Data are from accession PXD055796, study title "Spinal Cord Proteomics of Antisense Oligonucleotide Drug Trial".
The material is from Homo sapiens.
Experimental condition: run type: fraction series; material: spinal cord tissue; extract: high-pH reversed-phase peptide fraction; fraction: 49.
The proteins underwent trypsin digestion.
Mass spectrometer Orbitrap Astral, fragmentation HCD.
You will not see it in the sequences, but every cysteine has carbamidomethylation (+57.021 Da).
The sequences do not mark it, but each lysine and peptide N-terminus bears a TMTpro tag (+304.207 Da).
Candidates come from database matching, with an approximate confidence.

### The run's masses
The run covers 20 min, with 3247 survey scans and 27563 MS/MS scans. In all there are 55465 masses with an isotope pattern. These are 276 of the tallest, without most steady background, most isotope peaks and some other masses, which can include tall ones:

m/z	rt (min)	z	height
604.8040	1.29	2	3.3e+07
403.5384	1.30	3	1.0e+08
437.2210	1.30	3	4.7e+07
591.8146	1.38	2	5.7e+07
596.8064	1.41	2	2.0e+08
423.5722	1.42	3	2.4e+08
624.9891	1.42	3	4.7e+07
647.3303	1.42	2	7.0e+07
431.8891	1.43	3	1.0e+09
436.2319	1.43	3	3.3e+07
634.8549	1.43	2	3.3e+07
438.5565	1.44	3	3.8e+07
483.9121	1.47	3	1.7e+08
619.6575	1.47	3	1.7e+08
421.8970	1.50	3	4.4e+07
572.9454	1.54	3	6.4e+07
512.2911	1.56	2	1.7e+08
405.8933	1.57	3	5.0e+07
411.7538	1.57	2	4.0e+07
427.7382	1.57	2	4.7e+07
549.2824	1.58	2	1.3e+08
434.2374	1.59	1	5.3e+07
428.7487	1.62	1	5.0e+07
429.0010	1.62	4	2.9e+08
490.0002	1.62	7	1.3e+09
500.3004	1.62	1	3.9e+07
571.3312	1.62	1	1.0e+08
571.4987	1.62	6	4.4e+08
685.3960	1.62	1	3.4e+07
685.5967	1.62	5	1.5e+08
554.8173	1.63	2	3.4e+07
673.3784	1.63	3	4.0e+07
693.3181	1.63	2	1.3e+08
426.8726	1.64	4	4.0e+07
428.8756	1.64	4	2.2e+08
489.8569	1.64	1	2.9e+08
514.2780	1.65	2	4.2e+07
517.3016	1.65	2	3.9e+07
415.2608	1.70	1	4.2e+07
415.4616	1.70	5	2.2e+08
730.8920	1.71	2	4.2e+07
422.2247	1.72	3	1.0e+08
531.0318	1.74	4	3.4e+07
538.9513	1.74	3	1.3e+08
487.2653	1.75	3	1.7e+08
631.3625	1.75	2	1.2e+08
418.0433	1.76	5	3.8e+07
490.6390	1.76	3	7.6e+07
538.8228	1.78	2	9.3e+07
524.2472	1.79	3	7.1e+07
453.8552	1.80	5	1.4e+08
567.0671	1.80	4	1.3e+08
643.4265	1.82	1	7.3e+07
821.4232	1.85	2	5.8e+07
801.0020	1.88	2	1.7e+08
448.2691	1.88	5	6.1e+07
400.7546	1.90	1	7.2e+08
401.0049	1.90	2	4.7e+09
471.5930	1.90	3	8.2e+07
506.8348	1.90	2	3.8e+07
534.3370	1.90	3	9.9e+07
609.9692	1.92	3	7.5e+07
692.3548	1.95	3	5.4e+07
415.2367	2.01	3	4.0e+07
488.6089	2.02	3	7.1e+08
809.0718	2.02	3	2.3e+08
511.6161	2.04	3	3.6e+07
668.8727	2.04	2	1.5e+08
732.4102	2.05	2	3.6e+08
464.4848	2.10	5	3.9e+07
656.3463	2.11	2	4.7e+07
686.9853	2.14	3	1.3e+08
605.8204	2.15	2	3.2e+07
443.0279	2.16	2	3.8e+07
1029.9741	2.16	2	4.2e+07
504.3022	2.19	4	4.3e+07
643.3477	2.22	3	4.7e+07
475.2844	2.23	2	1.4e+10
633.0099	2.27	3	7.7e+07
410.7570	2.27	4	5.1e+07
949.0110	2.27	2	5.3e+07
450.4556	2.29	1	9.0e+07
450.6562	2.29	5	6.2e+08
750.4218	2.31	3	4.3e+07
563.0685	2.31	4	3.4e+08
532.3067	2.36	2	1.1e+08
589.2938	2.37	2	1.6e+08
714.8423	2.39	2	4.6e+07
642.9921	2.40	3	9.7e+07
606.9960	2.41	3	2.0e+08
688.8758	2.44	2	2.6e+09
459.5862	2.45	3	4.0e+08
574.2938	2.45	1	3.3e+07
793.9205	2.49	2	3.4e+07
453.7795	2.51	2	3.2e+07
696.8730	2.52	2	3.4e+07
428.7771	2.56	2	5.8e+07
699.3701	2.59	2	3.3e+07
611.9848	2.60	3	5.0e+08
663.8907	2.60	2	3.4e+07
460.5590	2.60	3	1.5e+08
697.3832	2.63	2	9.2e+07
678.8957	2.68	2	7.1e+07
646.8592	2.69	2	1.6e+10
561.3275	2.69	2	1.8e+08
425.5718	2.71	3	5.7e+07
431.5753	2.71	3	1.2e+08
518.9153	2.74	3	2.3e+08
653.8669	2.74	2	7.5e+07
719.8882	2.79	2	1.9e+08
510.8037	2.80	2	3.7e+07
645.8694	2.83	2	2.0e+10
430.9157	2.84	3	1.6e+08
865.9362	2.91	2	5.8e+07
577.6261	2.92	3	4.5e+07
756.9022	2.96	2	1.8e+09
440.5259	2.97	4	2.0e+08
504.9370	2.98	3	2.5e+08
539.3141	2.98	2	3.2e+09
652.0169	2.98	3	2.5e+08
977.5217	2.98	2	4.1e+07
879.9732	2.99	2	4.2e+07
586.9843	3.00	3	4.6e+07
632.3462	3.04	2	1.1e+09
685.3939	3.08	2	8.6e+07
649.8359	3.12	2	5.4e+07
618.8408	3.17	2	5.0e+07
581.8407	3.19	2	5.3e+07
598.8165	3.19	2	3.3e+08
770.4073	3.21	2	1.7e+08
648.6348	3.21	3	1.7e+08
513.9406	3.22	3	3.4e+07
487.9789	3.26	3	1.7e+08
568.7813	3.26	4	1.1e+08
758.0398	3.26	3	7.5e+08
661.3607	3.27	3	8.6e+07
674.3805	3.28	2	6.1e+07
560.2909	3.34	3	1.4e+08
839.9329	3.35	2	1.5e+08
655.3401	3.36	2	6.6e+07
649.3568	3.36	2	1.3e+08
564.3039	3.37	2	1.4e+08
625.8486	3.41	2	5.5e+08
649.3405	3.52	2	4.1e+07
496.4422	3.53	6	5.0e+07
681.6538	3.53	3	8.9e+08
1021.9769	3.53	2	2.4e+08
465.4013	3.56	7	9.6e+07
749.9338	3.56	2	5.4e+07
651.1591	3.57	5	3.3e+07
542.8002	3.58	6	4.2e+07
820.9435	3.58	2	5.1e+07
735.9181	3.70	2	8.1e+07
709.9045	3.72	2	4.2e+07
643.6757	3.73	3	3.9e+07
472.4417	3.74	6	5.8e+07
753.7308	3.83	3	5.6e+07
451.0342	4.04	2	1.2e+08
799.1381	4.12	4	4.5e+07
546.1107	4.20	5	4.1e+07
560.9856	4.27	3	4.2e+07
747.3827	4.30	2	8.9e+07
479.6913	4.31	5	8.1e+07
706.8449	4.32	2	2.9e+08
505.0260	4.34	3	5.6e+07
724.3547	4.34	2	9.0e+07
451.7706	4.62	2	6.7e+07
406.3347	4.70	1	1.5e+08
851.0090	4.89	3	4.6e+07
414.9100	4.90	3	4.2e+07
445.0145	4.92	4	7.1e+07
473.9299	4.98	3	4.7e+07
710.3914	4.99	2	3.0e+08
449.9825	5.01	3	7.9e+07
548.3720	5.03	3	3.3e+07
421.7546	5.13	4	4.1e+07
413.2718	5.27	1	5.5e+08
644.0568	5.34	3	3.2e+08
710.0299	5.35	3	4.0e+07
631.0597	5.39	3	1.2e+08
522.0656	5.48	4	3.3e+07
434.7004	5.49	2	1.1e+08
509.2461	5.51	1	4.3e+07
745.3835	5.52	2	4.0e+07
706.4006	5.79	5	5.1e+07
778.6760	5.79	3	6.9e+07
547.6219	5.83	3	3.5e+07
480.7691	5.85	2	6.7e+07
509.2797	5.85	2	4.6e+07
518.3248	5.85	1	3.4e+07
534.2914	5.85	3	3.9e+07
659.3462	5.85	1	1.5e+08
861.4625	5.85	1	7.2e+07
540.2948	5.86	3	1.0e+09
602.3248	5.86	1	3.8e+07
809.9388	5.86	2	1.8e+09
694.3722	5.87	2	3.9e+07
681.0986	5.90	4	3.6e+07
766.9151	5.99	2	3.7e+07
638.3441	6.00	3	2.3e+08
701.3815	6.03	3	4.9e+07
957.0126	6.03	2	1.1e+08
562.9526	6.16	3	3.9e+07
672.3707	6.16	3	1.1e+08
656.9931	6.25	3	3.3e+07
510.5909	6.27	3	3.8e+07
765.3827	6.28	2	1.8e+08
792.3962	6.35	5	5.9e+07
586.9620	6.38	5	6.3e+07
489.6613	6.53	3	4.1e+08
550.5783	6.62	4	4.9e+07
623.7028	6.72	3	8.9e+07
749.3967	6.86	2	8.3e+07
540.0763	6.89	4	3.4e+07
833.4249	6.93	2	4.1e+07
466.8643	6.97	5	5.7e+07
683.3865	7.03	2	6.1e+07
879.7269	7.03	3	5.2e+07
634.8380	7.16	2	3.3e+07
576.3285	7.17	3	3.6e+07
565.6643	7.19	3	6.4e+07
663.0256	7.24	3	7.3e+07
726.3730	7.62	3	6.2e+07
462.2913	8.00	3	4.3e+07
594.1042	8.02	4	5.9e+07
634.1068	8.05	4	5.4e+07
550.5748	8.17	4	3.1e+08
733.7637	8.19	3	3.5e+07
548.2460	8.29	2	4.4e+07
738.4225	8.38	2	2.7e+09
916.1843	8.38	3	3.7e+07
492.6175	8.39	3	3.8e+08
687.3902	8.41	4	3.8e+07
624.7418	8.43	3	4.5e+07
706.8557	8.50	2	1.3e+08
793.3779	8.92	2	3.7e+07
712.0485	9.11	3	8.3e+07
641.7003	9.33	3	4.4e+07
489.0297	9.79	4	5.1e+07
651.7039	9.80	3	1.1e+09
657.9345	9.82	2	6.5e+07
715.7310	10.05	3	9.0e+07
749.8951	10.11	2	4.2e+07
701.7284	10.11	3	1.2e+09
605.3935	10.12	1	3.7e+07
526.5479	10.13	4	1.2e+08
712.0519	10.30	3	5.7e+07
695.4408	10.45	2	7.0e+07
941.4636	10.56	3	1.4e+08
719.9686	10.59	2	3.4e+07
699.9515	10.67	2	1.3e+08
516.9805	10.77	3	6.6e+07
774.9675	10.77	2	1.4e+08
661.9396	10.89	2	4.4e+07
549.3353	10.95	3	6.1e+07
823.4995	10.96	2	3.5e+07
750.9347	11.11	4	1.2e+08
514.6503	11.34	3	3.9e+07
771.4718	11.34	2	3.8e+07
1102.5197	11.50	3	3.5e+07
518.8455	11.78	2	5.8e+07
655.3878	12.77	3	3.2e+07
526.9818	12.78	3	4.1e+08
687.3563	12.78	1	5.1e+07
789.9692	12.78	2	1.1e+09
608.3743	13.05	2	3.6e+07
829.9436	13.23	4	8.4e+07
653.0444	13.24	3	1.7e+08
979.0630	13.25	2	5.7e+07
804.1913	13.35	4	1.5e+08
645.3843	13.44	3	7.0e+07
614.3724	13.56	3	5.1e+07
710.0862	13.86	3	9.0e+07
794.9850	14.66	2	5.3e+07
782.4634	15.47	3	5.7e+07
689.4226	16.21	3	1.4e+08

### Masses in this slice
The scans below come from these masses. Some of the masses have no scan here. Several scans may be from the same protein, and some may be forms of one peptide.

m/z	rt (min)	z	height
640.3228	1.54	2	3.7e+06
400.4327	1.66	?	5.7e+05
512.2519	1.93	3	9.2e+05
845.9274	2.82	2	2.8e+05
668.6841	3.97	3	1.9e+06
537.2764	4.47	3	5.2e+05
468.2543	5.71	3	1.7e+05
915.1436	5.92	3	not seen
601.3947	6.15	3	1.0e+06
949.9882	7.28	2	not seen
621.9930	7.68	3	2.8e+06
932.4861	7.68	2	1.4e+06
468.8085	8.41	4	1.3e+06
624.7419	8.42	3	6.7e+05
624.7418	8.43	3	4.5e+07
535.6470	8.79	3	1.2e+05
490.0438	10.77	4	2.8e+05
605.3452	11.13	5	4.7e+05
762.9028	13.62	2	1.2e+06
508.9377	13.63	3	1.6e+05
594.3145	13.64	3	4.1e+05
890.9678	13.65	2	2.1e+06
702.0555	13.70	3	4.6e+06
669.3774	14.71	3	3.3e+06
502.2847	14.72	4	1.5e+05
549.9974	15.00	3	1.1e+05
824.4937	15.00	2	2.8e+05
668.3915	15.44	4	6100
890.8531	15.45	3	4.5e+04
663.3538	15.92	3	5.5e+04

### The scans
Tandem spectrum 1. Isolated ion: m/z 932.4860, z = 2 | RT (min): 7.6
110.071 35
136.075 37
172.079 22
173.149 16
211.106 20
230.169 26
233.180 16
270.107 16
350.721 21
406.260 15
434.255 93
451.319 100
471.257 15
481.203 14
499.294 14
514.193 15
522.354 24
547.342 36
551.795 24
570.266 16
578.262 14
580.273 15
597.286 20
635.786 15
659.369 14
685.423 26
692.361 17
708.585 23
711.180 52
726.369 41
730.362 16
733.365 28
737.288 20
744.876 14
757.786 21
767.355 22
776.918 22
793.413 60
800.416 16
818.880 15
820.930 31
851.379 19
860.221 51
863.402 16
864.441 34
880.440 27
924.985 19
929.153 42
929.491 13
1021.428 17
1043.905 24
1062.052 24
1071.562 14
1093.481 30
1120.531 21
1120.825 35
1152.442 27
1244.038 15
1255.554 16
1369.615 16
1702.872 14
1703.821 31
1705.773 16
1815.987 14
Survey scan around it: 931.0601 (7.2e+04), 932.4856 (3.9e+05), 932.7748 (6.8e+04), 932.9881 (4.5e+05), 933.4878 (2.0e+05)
Best candidate: EIMDAAEDYAK
Posterior probability: 0.99
Peaks accounted for: 136.075 Y immonium, 406.260 a1, 434.255 b1, 451.319 y1, 522.354 y2, 547.342 b2, 685.423 y3, 793.413 b4, 864.441 b5, 929.491 y5, 1071.562 y7

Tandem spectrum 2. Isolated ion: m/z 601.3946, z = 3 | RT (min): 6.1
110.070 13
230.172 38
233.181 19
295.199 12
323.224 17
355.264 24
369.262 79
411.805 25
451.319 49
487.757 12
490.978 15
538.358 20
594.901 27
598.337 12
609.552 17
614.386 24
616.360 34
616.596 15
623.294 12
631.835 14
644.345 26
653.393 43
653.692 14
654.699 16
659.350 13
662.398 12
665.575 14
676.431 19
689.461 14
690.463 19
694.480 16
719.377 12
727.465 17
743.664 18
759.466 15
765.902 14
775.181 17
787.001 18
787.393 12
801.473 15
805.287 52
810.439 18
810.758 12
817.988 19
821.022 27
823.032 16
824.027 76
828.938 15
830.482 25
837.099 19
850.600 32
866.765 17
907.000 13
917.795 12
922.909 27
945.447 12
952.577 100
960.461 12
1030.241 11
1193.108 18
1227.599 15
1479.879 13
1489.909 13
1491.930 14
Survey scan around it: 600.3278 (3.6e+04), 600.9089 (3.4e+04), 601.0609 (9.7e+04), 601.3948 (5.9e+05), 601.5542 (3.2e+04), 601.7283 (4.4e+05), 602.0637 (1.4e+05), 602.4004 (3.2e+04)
Best candidate: KIPQLYK
Posterior probability: 0.98
Peaks accounted for: 369.262 b1++, 451.319 y1, 538.358 b4++, 594.901 b5++, 614.386 y2, 676.431 b6++, 727.465 y3, 850.600 b2, 952.577 y5

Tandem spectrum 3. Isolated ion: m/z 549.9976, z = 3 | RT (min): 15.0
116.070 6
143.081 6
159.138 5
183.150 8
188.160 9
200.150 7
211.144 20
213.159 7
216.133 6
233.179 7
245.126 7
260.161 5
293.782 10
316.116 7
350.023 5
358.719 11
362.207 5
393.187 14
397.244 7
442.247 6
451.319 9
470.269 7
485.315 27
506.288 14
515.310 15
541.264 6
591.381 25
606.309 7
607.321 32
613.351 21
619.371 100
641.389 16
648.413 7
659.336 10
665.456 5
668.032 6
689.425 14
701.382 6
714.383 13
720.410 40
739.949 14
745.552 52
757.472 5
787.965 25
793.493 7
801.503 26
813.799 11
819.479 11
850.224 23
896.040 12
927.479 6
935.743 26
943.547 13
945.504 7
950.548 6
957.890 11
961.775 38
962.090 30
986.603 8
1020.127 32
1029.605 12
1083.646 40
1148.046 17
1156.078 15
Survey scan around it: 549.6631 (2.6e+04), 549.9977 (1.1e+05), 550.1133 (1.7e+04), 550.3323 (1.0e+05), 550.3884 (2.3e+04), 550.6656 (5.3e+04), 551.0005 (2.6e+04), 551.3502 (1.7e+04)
Best candidate: SGGLPLVLSMLTR
Posterior probability: 0.90
Peaks accounted for: 506.288 b3, 515.310 y9++, 591.381 a4, 607.321 y5, 619.371 b4, 720.410 y6, 819.479 y7, 1029.605 y9

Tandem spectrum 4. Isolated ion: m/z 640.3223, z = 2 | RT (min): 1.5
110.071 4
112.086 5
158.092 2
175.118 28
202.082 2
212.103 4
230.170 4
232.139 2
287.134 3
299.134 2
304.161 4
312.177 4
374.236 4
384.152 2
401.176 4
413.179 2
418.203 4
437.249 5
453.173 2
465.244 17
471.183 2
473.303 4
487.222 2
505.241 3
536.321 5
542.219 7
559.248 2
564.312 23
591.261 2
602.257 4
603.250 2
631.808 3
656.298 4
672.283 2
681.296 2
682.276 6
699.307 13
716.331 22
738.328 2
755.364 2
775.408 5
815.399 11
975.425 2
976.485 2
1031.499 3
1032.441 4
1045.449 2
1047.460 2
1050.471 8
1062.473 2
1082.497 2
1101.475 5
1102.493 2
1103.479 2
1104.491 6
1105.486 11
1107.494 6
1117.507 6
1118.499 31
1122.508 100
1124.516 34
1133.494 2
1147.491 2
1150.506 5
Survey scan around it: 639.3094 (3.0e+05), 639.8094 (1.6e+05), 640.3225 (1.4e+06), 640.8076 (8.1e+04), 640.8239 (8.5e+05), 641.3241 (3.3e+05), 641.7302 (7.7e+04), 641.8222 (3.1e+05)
Best candidate: CVPNSNER
Posterior probability: 0.99
Peaks accounted for: 112.086 R-NH3 immonium, 158.092 y1-NH3, 175.118 y1, 287.134 y2-NH3, 299.134 int(PNS), 304.161 y2, 401.176 y3-NH3, 413.179 int(PNSN), 418.203 y3, 437.249 a1, 465.244 b1, 487.222 y4-H2O, 505.241 y4, 536.321 a2, 542.219 int(PNSNE), 564.312 b2, 602.257 y5-NH3, 631.808 prec-NH3++, 699.307 y6-NH3, 716.331 y6, 775.408 b4, 815.399 y7, 976.485 b6

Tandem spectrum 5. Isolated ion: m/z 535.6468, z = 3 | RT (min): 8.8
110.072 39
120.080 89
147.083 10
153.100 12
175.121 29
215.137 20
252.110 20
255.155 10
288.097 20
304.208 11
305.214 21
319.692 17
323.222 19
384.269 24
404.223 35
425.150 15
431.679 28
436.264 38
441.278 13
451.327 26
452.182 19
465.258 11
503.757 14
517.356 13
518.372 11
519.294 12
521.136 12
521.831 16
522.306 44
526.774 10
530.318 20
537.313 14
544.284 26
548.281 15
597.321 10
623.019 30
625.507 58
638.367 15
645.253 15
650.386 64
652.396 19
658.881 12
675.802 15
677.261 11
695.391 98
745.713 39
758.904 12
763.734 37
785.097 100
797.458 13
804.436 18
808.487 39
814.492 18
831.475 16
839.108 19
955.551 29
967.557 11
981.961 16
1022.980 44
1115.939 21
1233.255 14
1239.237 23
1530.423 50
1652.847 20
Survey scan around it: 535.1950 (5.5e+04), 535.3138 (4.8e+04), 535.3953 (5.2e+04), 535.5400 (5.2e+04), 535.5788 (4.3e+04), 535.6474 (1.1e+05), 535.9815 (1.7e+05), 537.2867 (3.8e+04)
Best candidate: TMLFLGLHNVR
Posterior probability: 0.95
Peaks accounted for: 110.072 H immonium, 120.080 F immonium, 175.121 y1, 305.214 tag ion, 319.692 y5++, 519.294 b2-H2O, 537.313 b2, 638.367 y5, 650.386 b3, 695.391 y6, 797.458 b4, 808.487 y7, 955.551 y8, 967.557 b6

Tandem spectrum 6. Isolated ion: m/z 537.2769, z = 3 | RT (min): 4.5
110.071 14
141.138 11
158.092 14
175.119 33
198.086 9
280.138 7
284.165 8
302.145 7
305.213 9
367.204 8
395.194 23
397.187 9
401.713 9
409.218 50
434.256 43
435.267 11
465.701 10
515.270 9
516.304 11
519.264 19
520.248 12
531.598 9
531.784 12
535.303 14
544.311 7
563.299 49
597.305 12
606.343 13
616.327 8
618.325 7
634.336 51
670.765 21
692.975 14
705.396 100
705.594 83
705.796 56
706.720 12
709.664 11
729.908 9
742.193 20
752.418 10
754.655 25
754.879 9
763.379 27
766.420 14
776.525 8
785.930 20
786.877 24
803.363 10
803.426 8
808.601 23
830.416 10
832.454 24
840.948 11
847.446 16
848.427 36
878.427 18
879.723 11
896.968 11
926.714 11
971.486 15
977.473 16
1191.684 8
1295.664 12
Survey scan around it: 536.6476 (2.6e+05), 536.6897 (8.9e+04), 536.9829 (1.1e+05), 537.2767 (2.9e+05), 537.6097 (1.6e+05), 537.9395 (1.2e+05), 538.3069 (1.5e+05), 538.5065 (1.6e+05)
Best candidate: EEAENT[-18.0106]LQSFR
Posterior probability: 0.85
Lower-ranked matches: anything else - 0.15
Peaks accounted for: 158.092 y1-NH3, 175.119 y1, 305.213 tag ion, 367.204 y6++, 409.218 y3, 434.256 b1, 519.264 y4-H2O, 520.248 y4-NH3, 531.598 prec-NH3+++, 535.303 a2, 563.299 b2, 606.343 a3, 616.327 b3-H2O, 634.336 b3, 763.379 b4, 830.416 y7-NH3, 847.446 y7

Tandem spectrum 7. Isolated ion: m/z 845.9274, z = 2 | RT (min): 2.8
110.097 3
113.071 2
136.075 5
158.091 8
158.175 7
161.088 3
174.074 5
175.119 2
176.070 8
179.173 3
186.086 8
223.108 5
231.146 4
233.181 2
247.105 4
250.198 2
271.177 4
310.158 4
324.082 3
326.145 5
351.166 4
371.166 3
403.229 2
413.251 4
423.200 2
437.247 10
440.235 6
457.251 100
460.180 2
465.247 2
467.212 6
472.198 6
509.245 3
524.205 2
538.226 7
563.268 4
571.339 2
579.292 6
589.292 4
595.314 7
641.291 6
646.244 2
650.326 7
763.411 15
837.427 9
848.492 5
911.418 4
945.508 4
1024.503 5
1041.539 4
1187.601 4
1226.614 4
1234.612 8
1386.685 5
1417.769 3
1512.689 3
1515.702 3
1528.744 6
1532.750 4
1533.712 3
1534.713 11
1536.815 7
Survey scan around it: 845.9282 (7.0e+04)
Best candidate: CNAIINEDPNAR
Posterior probability: 0.99
Peaks accounted for: 158.091 y1-NH3, 175.119 y1, 186.086 int(NA), 351.166 y6++, 437.247 a1, 457.251 y4, 465.247 b1, 579.292 b2, 650.326 b3, 763.411 b4, 837.427 prec-NH3++, 911.418 y8-NH3, 1024.503 y9-NH3, 1041.539 y9, 1226.614 y11, 1234.612 b8

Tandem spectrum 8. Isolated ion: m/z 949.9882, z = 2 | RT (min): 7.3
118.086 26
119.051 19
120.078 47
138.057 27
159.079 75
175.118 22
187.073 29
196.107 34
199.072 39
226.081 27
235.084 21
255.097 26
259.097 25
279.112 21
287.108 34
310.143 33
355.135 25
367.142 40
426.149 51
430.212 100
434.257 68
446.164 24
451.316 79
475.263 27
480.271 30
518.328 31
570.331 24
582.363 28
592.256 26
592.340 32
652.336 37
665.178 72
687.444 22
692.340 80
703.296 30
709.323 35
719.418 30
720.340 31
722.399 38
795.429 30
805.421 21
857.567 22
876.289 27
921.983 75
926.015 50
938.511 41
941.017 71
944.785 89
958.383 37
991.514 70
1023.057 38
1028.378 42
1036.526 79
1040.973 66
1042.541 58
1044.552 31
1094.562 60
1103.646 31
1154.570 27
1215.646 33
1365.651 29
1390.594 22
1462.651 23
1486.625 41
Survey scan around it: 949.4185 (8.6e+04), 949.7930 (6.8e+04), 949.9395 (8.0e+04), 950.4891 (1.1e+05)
Best candidate: EEELGEYYMK
Posterior probability: 0.90
Peaks accounted for: 434.257 b1, 451.316 y1, 582.363 y2, 692.340 b3, 805.421 b4, 1094.562 y6, 1154.570 b7

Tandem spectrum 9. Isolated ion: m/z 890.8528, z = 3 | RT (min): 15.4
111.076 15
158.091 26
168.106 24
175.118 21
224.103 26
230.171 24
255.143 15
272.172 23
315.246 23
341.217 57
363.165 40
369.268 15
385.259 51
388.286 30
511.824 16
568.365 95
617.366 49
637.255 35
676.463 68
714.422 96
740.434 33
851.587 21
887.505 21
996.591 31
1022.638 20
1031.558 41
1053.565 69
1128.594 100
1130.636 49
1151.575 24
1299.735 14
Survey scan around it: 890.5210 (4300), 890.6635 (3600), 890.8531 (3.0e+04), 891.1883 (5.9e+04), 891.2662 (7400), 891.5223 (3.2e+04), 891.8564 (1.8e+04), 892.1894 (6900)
Best candidate: KVADLYELVQYAGNIIPR
Posterior probability: 0.99
Peaks accounted for: 158.091 y1-NH3, 175.118 y1, 255.143 y2-NH3, 272.172 y2, 341.217 int(LVQ), 363.165 int(QYA), 369.268 b1++, 385.259 y3, 511.824 b4++, 568.365 b5++, 714.422 b7++, 740.434 y7, 1022.638 b4, 1031.558 y9, 1130.636 y10

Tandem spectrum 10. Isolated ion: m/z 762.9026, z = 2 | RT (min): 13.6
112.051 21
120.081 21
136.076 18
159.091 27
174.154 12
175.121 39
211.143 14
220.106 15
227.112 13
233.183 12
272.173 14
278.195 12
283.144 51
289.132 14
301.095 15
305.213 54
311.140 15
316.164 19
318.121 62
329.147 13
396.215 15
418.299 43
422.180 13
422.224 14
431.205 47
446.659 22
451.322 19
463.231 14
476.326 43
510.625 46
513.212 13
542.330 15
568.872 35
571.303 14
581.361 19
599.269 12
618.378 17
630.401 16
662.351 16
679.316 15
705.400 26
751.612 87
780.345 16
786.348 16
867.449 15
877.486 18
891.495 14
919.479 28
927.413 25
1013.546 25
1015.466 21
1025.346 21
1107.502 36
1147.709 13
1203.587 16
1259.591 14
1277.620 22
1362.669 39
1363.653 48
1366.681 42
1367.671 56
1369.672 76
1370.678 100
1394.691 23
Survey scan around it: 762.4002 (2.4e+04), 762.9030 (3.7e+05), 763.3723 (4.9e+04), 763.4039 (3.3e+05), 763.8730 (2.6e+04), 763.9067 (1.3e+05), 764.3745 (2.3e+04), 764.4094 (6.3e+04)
Best candidate: IYFYWLCR
Posterior probability: 0.85
Lower-ranked matches: IYFYWICR - 0.10
Peaks accounted for, assuming the first: 120.081 F immonium, 136.076 Y immonium, 159.091 W immonium, 175.121 y1, 305.213 tag ion, 318.121 y2-NH3, 418.299 b1, 431.205 y3-NH3, 463.231 int(YWL), 581.361 b2, 780.345 y5-NH3, 891.495 b4, 927.413 y6-NH3, 1107.502 y7

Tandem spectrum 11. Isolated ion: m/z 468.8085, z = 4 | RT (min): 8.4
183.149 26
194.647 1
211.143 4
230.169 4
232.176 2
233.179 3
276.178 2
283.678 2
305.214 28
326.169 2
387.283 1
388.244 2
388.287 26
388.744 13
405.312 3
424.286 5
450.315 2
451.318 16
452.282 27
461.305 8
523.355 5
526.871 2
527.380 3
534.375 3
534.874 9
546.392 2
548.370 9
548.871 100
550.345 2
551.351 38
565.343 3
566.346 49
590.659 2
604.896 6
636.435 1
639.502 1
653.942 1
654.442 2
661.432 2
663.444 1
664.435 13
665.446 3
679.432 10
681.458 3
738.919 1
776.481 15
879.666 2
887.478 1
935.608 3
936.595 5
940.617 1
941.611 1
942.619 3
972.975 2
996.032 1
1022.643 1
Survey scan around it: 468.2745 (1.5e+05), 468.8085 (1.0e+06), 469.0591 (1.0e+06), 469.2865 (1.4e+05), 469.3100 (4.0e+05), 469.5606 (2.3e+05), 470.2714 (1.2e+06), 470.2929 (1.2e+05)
Best candidate: FVIKPIDK
Posterior probability: 0.99
Peaks accounted for: 183.149 int(PI-CO), 211.143 int(PI), 283.678 y2++, 305.214 tag ion, 326.169 int(PID), 388.744 y4++, 424.286 a1, 451.318 y1, 452.282 b1, 523.355 a2, 546.392 int(IK), 548.871 b4++, 551.351 b2, 566.346 y2, 604.896 y5++, 636.435 a3, 653.942 b6++, 661.432 y6++, 664.435 b3, 679.432 y3, 776.481 y4

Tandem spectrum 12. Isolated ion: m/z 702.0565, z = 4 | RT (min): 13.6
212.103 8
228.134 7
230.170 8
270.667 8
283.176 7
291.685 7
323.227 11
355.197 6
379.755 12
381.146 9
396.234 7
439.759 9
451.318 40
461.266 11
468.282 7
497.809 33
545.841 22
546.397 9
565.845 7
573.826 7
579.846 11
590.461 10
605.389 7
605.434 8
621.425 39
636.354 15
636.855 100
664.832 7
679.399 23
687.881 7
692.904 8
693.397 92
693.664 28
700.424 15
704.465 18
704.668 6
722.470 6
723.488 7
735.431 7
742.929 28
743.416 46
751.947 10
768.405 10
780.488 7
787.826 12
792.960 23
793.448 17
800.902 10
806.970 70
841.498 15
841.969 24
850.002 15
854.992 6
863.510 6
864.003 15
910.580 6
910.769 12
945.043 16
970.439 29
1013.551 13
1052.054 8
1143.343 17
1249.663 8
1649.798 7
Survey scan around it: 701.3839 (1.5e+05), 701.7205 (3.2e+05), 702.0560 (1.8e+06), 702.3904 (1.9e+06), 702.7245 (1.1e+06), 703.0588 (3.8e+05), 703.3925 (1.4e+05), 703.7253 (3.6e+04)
Best candidate: no peptide assigned

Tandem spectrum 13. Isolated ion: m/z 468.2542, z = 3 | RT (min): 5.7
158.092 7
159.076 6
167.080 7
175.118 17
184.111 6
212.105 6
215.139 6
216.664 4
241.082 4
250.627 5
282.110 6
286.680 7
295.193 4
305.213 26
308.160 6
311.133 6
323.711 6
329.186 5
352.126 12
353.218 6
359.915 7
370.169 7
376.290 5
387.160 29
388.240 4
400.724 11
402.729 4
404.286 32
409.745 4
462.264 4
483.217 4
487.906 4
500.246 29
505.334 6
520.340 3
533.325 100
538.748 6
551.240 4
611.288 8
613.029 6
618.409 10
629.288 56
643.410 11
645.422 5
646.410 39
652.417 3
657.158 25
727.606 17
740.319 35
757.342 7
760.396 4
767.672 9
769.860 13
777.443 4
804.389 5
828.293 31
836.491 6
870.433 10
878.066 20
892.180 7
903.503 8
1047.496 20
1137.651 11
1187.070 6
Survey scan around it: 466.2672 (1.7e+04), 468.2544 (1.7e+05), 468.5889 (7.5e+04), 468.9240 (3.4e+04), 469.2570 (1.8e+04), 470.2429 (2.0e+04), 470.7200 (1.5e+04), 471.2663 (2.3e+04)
Best candidate: VELQELN[-17.0265]DR
Posterior probability: 0.70
Lower-ranked matches: anything else - 0.30
Peaks accounted for: 158.092 y1-NH3, 175.118 y1, 250.627 y4++, 305.213 tag ion, 370.169 y6-H2O++, 376.290 a1, 387.160 y3, 404.286 b1, 483.217 y4-NH3, 500.246 y4, 505.334 a2, 533.325 b2, 611.288 y5-H2O, 618.409 a3, 629.288 y5, 646.410 b3, 740.319 y6-NH3, 757.342 y6, 870.433 y7, 903.503 b5

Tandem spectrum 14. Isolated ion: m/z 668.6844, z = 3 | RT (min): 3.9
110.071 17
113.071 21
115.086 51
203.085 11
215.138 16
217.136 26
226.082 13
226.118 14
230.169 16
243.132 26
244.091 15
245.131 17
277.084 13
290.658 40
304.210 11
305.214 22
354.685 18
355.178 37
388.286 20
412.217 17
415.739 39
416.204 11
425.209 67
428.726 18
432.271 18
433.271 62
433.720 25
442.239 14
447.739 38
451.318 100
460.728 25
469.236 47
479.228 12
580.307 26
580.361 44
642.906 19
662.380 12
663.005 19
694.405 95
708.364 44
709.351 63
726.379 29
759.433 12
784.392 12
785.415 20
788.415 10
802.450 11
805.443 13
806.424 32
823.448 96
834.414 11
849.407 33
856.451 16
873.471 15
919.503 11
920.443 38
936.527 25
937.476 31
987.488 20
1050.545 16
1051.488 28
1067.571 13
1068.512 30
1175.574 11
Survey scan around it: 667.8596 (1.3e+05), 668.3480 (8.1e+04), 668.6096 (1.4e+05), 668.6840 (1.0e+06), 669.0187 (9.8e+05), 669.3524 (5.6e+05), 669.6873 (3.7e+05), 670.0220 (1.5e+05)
Best candidate: QM[+15.9949]ER[+0.9840]AMLENEK
Posterior probability: 0.90
Peaks accounted for: 203.085 int(AM), 215.138 int(LE-CO), 217.136 int(ML-CO), 226.082 int(EN-H2O), 243.132 int(LE), 244.091 int(EN), 245.131 int(ML), 277.084 int(M[+15.9949]E), 305.214 tag ion, 425.209 b4-NH3++, 433.271 b1, 433.720 b4++, 451.318 y1, 460.728 b5-NH3++, 469.236 b5++, 580.307 b2, 580.361 y2, 663.005 prec-NH3+++, 694.405 y3, 709.351 b3, 805.443 y4-H2O, 806.424 y4-NH3, 823.448 y4, 849.407 b4-NH3, 873.471 b5-CH4SO, 919.503 y5-NH3, 920.443 b5-NH3, 936.527 y5, 937.476 b5, 1050.545 y6-NH3, 1051.488 b6-NH3, 1067.571 y6, 1068.512 b6

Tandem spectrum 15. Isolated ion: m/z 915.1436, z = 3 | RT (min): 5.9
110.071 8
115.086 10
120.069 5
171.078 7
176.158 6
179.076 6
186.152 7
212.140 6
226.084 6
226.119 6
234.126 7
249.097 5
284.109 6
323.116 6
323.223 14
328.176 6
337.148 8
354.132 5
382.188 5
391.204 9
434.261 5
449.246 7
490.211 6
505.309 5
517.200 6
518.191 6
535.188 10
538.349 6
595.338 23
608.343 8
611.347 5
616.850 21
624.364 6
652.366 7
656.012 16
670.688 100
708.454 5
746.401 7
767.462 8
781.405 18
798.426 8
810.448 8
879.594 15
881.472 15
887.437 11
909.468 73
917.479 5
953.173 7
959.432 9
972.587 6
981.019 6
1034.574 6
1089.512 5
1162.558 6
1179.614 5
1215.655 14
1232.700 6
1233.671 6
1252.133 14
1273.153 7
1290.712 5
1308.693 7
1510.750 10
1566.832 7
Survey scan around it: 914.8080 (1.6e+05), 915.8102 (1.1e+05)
Best candidate: EAFEQPQTSSTPPRDLDSK at M+2
Posterior probability: 0.30
Lower-ranked matches: EAFEQPQ[+0.9840]TSSTPPRDLDSK at M+1 - 0.15; anything else - 0.55
Peaks accounted for, assuming the first: 434.261 b1, 538.349 y2, 624.364 a3, 652.366 b3, 781.405 b4, 881.472 a5, 909.468 b5, 981.019 y15++, 1510.750 b11

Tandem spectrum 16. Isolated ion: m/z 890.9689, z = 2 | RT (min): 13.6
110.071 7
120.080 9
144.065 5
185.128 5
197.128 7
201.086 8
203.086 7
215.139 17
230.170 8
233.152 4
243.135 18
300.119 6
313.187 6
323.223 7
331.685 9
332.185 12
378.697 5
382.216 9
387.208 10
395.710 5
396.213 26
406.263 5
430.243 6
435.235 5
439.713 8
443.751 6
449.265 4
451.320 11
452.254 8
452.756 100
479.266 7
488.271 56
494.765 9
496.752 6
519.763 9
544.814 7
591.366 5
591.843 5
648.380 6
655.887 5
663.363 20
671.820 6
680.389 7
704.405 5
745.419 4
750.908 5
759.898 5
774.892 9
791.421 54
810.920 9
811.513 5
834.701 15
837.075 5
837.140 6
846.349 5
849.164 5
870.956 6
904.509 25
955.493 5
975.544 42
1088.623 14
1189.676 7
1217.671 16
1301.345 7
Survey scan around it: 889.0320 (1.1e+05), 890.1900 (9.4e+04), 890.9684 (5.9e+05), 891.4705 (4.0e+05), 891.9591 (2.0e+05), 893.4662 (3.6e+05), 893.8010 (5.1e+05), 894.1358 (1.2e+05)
Best candidate: TQEQLALEMAELT
Posterior probability: 0.99
Peaks accounted for: 215.139 y2-H2O, 233.152 y2, 313.187 int(QLA), 406.263 b1, 663.363 b3, 791.421 b4, 904.509 b5, 975.544 b6, 1088.623 b7, 1189.676 a8, 1217.671 b8

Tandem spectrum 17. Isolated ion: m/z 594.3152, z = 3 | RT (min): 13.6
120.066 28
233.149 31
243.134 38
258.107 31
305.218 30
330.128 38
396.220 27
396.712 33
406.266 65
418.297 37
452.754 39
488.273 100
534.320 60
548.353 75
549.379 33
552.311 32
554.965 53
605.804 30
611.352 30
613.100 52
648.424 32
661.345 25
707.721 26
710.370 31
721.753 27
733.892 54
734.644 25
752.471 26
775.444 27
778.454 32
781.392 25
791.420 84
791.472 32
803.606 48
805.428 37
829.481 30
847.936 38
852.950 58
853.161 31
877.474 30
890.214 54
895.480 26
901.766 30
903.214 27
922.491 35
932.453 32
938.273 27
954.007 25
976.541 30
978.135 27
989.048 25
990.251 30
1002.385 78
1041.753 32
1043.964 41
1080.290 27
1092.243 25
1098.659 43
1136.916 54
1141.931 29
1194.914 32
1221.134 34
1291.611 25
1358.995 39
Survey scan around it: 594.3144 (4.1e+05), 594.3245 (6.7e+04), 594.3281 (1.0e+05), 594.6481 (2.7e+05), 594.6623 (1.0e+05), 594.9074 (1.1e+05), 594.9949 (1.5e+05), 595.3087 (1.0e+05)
Same neutral mass as scan 16, in a different charge state and at about the same time. Shared peaks include that scan's b1, b4 and y2.
Best candidate: TQEQLALEMAELT
Posterior probability: 0.75
Lower-ranked matches: anything else - 0.25
Peaks accounted for: 120.066 y1, 233.149 y2, 406.266 b1, 534.320 b2, 791.420 b4

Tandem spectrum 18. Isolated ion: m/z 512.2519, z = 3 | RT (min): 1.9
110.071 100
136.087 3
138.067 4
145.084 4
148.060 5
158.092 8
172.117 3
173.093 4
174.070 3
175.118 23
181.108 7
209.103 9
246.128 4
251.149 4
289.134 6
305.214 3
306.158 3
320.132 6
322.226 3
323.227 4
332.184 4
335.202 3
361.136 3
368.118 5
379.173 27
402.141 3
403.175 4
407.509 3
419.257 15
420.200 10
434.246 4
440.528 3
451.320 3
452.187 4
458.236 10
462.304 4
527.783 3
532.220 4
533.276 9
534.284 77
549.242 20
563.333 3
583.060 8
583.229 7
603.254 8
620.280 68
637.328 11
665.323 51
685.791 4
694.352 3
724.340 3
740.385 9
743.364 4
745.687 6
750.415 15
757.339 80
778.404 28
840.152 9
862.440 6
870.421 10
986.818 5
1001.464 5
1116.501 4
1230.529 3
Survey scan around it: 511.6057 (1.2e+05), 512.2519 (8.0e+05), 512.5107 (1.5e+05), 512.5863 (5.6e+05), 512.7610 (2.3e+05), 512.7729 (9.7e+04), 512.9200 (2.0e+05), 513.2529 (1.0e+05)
Best candidate: NDMIHAENMR
Posterior probability: 0.99
Peaks accounted for: 110.071 H immonium, 158.092 y1-NH3, 175.118 y1, 181.108 int(HA-CO), 209.103 int(HA), 251.149 int(IH), 289.134 y2-NH3, 305.214 tag ion, 306.158 y2, 379.173 y6++, 403.175 y3-NH3, 419.257 b1, 420.200 y3, 452.187 int(HAEN), 458.236 b5++, 532.220 y4-NH3, 534.284 b2, 549.242 y4, 603.254 y5-NH3, 620.280 y5, 637.328 a3, 665.323 b3, 750.415 a4, 757.339 y6, 778.404 b4, 870.421 y7, 1001.464 y8, 1116.501 y9

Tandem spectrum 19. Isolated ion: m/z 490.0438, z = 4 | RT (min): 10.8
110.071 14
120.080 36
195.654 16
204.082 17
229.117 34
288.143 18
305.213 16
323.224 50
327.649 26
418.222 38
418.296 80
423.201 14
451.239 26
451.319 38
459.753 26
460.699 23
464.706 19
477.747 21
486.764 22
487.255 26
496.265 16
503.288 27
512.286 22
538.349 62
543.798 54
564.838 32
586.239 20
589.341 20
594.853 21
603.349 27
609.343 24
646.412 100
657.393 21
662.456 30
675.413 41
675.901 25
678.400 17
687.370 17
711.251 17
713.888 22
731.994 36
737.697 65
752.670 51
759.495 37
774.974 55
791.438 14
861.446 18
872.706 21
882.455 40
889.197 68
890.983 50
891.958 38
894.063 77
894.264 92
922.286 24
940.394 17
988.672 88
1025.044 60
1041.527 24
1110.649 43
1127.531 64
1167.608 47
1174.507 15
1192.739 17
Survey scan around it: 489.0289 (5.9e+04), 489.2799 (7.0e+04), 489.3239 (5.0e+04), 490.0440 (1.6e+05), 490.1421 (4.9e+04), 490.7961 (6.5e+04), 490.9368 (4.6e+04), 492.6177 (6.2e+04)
Best candidate: IIDLLLHCHSK
Posterior probability: 0.99
Peaks accounted for: 110.071 H immonium, 305.213 tag ion, 418.222 y4++, 418.296 b1, 451.319 y1, 477.747 y5-H2O++, 538.349 y2, 646.412 b3, 657.393 y3-H2O, 675.413 y3, 713.888 y9++, 759.495 b4

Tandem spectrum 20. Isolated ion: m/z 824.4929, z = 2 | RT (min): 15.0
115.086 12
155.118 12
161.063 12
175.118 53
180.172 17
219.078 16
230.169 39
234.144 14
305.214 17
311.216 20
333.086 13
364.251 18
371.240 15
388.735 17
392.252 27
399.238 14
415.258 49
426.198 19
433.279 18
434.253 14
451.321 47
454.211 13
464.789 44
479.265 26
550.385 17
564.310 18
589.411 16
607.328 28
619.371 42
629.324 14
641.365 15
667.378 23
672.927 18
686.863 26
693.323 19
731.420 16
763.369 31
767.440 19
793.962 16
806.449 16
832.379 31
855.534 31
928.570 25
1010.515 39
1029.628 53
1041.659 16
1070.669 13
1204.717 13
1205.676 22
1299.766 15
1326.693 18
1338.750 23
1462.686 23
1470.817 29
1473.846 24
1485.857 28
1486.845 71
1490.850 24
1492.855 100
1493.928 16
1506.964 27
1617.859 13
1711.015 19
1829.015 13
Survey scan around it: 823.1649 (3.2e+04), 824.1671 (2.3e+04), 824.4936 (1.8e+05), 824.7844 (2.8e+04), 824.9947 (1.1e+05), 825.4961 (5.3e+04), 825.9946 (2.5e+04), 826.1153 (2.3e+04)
Same neutral mass as scan 3, in a different charge state and at about the same time. Shared peaks include that scan's b4, y5 and y9.
Best candidate: SGGLPLVLSMLTR
Posterior probability: 0.90
Peaks accounted for: 175.118 y1, 305.214 tag ion, 364.251 a1, 371.240 y3-H2O, 392.252 b1, 607.328 y5, 619.371 b4, 928.570 b7, 1029.628 y9, 1041.659 b8, 1473.846 b12

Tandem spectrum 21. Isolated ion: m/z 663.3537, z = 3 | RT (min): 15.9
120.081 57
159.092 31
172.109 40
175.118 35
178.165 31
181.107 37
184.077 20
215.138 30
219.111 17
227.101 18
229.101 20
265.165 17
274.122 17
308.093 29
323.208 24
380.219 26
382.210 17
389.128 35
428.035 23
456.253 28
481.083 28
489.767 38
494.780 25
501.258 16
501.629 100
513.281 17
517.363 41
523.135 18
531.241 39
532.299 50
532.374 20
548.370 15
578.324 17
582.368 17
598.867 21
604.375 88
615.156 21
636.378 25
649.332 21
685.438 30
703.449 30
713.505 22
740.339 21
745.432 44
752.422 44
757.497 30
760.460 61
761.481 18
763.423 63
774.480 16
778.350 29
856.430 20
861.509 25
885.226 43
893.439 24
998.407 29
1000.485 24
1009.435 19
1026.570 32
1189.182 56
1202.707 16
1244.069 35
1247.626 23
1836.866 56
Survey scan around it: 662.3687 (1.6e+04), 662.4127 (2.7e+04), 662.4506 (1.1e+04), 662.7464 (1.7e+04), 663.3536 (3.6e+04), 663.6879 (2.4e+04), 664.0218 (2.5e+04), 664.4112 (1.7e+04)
Best candidate: WIVGPMFLYLCER
Posterior probability: 0.99
Peaks accounted for: 120.081 F immonium, 159.092 W immonium, 175.118 y1, 604.375 b2, 685.438 b3-H2O, 703.449 b3, 740.339 y5, 760.460 b4, 1000.485 y7

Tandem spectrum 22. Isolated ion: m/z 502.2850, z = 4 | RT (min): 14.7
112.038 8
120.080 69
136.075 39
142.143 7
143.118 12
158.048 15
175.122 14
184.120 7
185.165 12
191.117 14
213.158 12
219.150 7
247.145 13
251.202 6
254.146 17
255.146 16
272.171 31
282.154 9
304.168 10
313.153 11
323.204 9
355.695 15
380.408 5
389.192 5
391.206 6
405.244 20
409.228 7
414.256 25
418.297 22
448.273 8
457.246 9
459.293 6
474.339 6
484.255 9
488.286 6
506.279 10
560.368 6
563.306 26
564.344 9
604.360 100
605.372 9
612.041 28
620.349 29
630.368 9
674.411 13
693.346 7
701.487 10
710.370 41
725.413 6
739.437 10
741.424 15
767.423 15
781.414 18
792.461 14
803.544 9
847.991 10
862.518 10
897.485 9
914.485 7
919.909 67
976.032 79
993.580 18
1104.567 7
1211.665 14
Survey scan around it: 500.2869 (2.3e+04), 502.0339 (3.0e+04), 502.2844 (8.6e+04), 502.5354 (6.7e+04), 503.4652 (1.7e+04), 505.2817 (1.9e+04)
Best candidate: LADYFVLVAFGPHPR
Posterior probability: 0.99
Peaks accounted for: 120.080 F immonium, 136.075 Y immonium, 175.122 y1, 185.165 int(VL-CO), 213.158 int(VL), 219.150 int(FV-CO), 247.145 int(FV), 255.146 y2-NH3, 272.171 y2, 282.154 y5++, 355.695 y6++, 389.192 int(GPHP), 391.206 y7++, 409.228 y3, 418.297 b1, 459.293 int(FVLV), 506.279 y4, 563.306 y5, 604.360 b3, 620.349 y11++, 693.346 y6-NH3, 710.370 y6, 767.423 b4, 781.414 y7, 914.485 b5, 993.580 y9

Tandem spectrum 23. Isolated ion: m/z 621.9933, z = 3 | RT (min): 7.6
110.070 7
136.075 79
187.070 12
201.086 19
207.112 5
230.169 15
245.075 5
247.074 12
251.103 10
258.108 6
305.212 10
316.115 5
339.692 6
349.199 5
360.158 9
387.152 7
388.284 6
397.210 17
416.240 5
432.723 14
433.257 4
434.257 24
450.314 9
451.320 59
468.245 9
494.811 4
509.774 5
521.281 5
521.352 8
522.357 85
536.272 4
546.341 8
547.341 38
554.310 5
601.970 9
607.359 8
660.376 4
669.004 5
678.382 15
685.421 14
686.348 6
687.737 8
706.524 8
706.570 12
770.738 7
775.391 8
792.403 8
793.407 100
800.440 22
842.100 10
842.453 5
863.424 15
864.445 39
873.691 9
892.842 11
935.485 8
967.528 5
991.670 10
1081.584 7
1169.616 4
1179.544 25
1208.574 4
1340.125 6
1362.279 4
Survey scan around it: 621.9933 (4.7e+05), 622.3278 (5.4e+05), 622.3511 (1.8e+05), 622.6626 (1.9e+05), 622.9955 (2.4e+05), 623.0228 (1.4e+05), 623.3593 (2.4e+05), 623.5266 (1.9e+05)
Same neutral mass as scan 1, in a different charge state and at about the same time. Shared peaks include that scan's b1, b2, b4, b5, y1, y2 and y3.
Best candidate: EIMDAAEDYAK
Posterior probability: 0.99
Peaks accounted for: 136.075 Y immonium, 187.070 int(DA), 201.086 int(AE), 245.075 int(ED), 247.074 int(MD), 258.108 int(DAA), 305.212 tag ion, 316.115 int(AED), 360.158 int(IMD), 387.152 int(DAAE), 434.257 b1, 451.320 y1, 522.357 y2, 547.341 b2, 660.376 b3-H2O, 678.382 b3, 685.421 y3, 775.391 b4-H2O, 793.407 b4, 800.440 y4, 864.445 b5, 935.485 b6, 1179.544 b8

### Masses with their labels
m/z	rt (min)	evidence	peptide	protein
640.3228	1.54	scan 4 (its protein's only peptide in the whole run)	CVPNSNER	LTF (rests on one peptide)
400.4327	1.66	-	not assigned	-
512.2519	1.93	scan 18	NDMIHAENMR	MSN
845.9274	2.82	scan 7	CNAIINEDPNAR	KIF1C
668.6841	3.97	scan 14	QM[+15.9949]ER[+0.9840]AMLENEK	MSN
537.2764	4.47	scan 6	EEAENT[-18.0106]LQSFR	VIM
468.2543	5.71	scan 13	VELQELN[-17.0265]DR (uncertain)	VIM (or a close relative), if the peptide is right
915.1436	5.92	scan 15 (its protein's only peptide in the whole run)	EAFEQPQTSSTPPRDLDSK at M+2 (only a guess)	MAP2K6, if the peptide is right (rests on one peptide)
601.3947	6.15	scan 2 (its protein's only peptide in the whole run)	KIPQLYK	DOCK7 (rests on one peptide)
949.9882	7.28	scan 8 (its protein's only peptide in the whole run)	EEELGEYYMK	SUPT5H (rests on one peptide)
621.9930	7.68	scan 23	EIMDAAEDYAK	DARS1
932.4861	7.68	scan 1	EIMDAAEDYAK	DARS1
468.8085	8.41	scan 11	FVIKPIDK	MSN (or a close relative)
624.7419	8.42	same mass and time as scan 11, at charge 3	FVIKPIDK	MSN (or a close relative)
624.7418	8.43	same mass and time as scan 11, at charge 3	FVIKPIDK	MSN (or a close relative)
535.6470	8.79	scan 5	TMLFLGLHNVR	DARS1
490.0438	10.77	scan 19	IIDLLLHCHSK	USP9X
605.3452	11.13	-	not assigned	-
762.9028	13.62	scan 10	IYFYWLCR	CYBB (or a close relative)
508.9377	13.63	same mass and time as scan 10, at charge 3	IYFYWLCR	CYBB (or a close relative)
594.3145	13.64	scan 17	TQEQLALEMAELT (uncertain)	MSN, if the peptide is right
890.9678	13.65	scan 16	TQEQLALEMAELT	MSN
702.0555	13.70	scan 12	not assigned	-
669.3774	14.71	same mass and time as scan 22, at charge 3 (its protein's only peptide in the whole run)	LADYFVLVAFGPHPR	SBF1 (rests on one peptide)
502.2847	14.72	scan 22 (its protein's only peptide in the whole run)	LADYFVLVAFGPHPR	SBF1 (rests on one peptide)
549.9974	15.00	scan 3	SGGLPLVLSMLTR	USP9X
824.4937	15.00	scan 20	SGGLPLVLSMLTR	USP9X
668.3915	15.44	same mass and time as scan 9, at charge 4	KVADLYELVQYAGNIIPR	VPS35
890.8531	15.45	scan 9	KVADLYELVQYAGNIIPR	VPS35
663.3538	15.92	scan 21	WIVGPMFLYLCER	CYBB

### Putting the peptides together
- Scans 1, 5 and 23: 2 peptides of Aspartate--tRNA ligase, cytoplasmic (DARS1, P14868). These scans cover residues 16-26 and 477-487 of its 501 residues.
- Scans 3, 19 and 20: 2 peptides of Ubiquitin carboxyl-terminal hydrolase 9X (USP9X, Q93008). These scans cover residues 1120-1132 and 1316-1326 of its 2554 residues.
- Scans 10 and 21: 2 peptides of NADPH oxidase 2 (CYBB, P04839). These scans cover residues 272-284 and 439-446 of its 570 residues. 1 of the peptides could also come from a close relative.
- Scans 11, 14, 16 and 18: 4 peptides of Moesin (MSN, P26038). These scans cover residues 255-262, 317-327, 413-425 and 541-550 of its 577 residues. 1 of the peptides could also come from a close relative. Scan 17 may belong here too.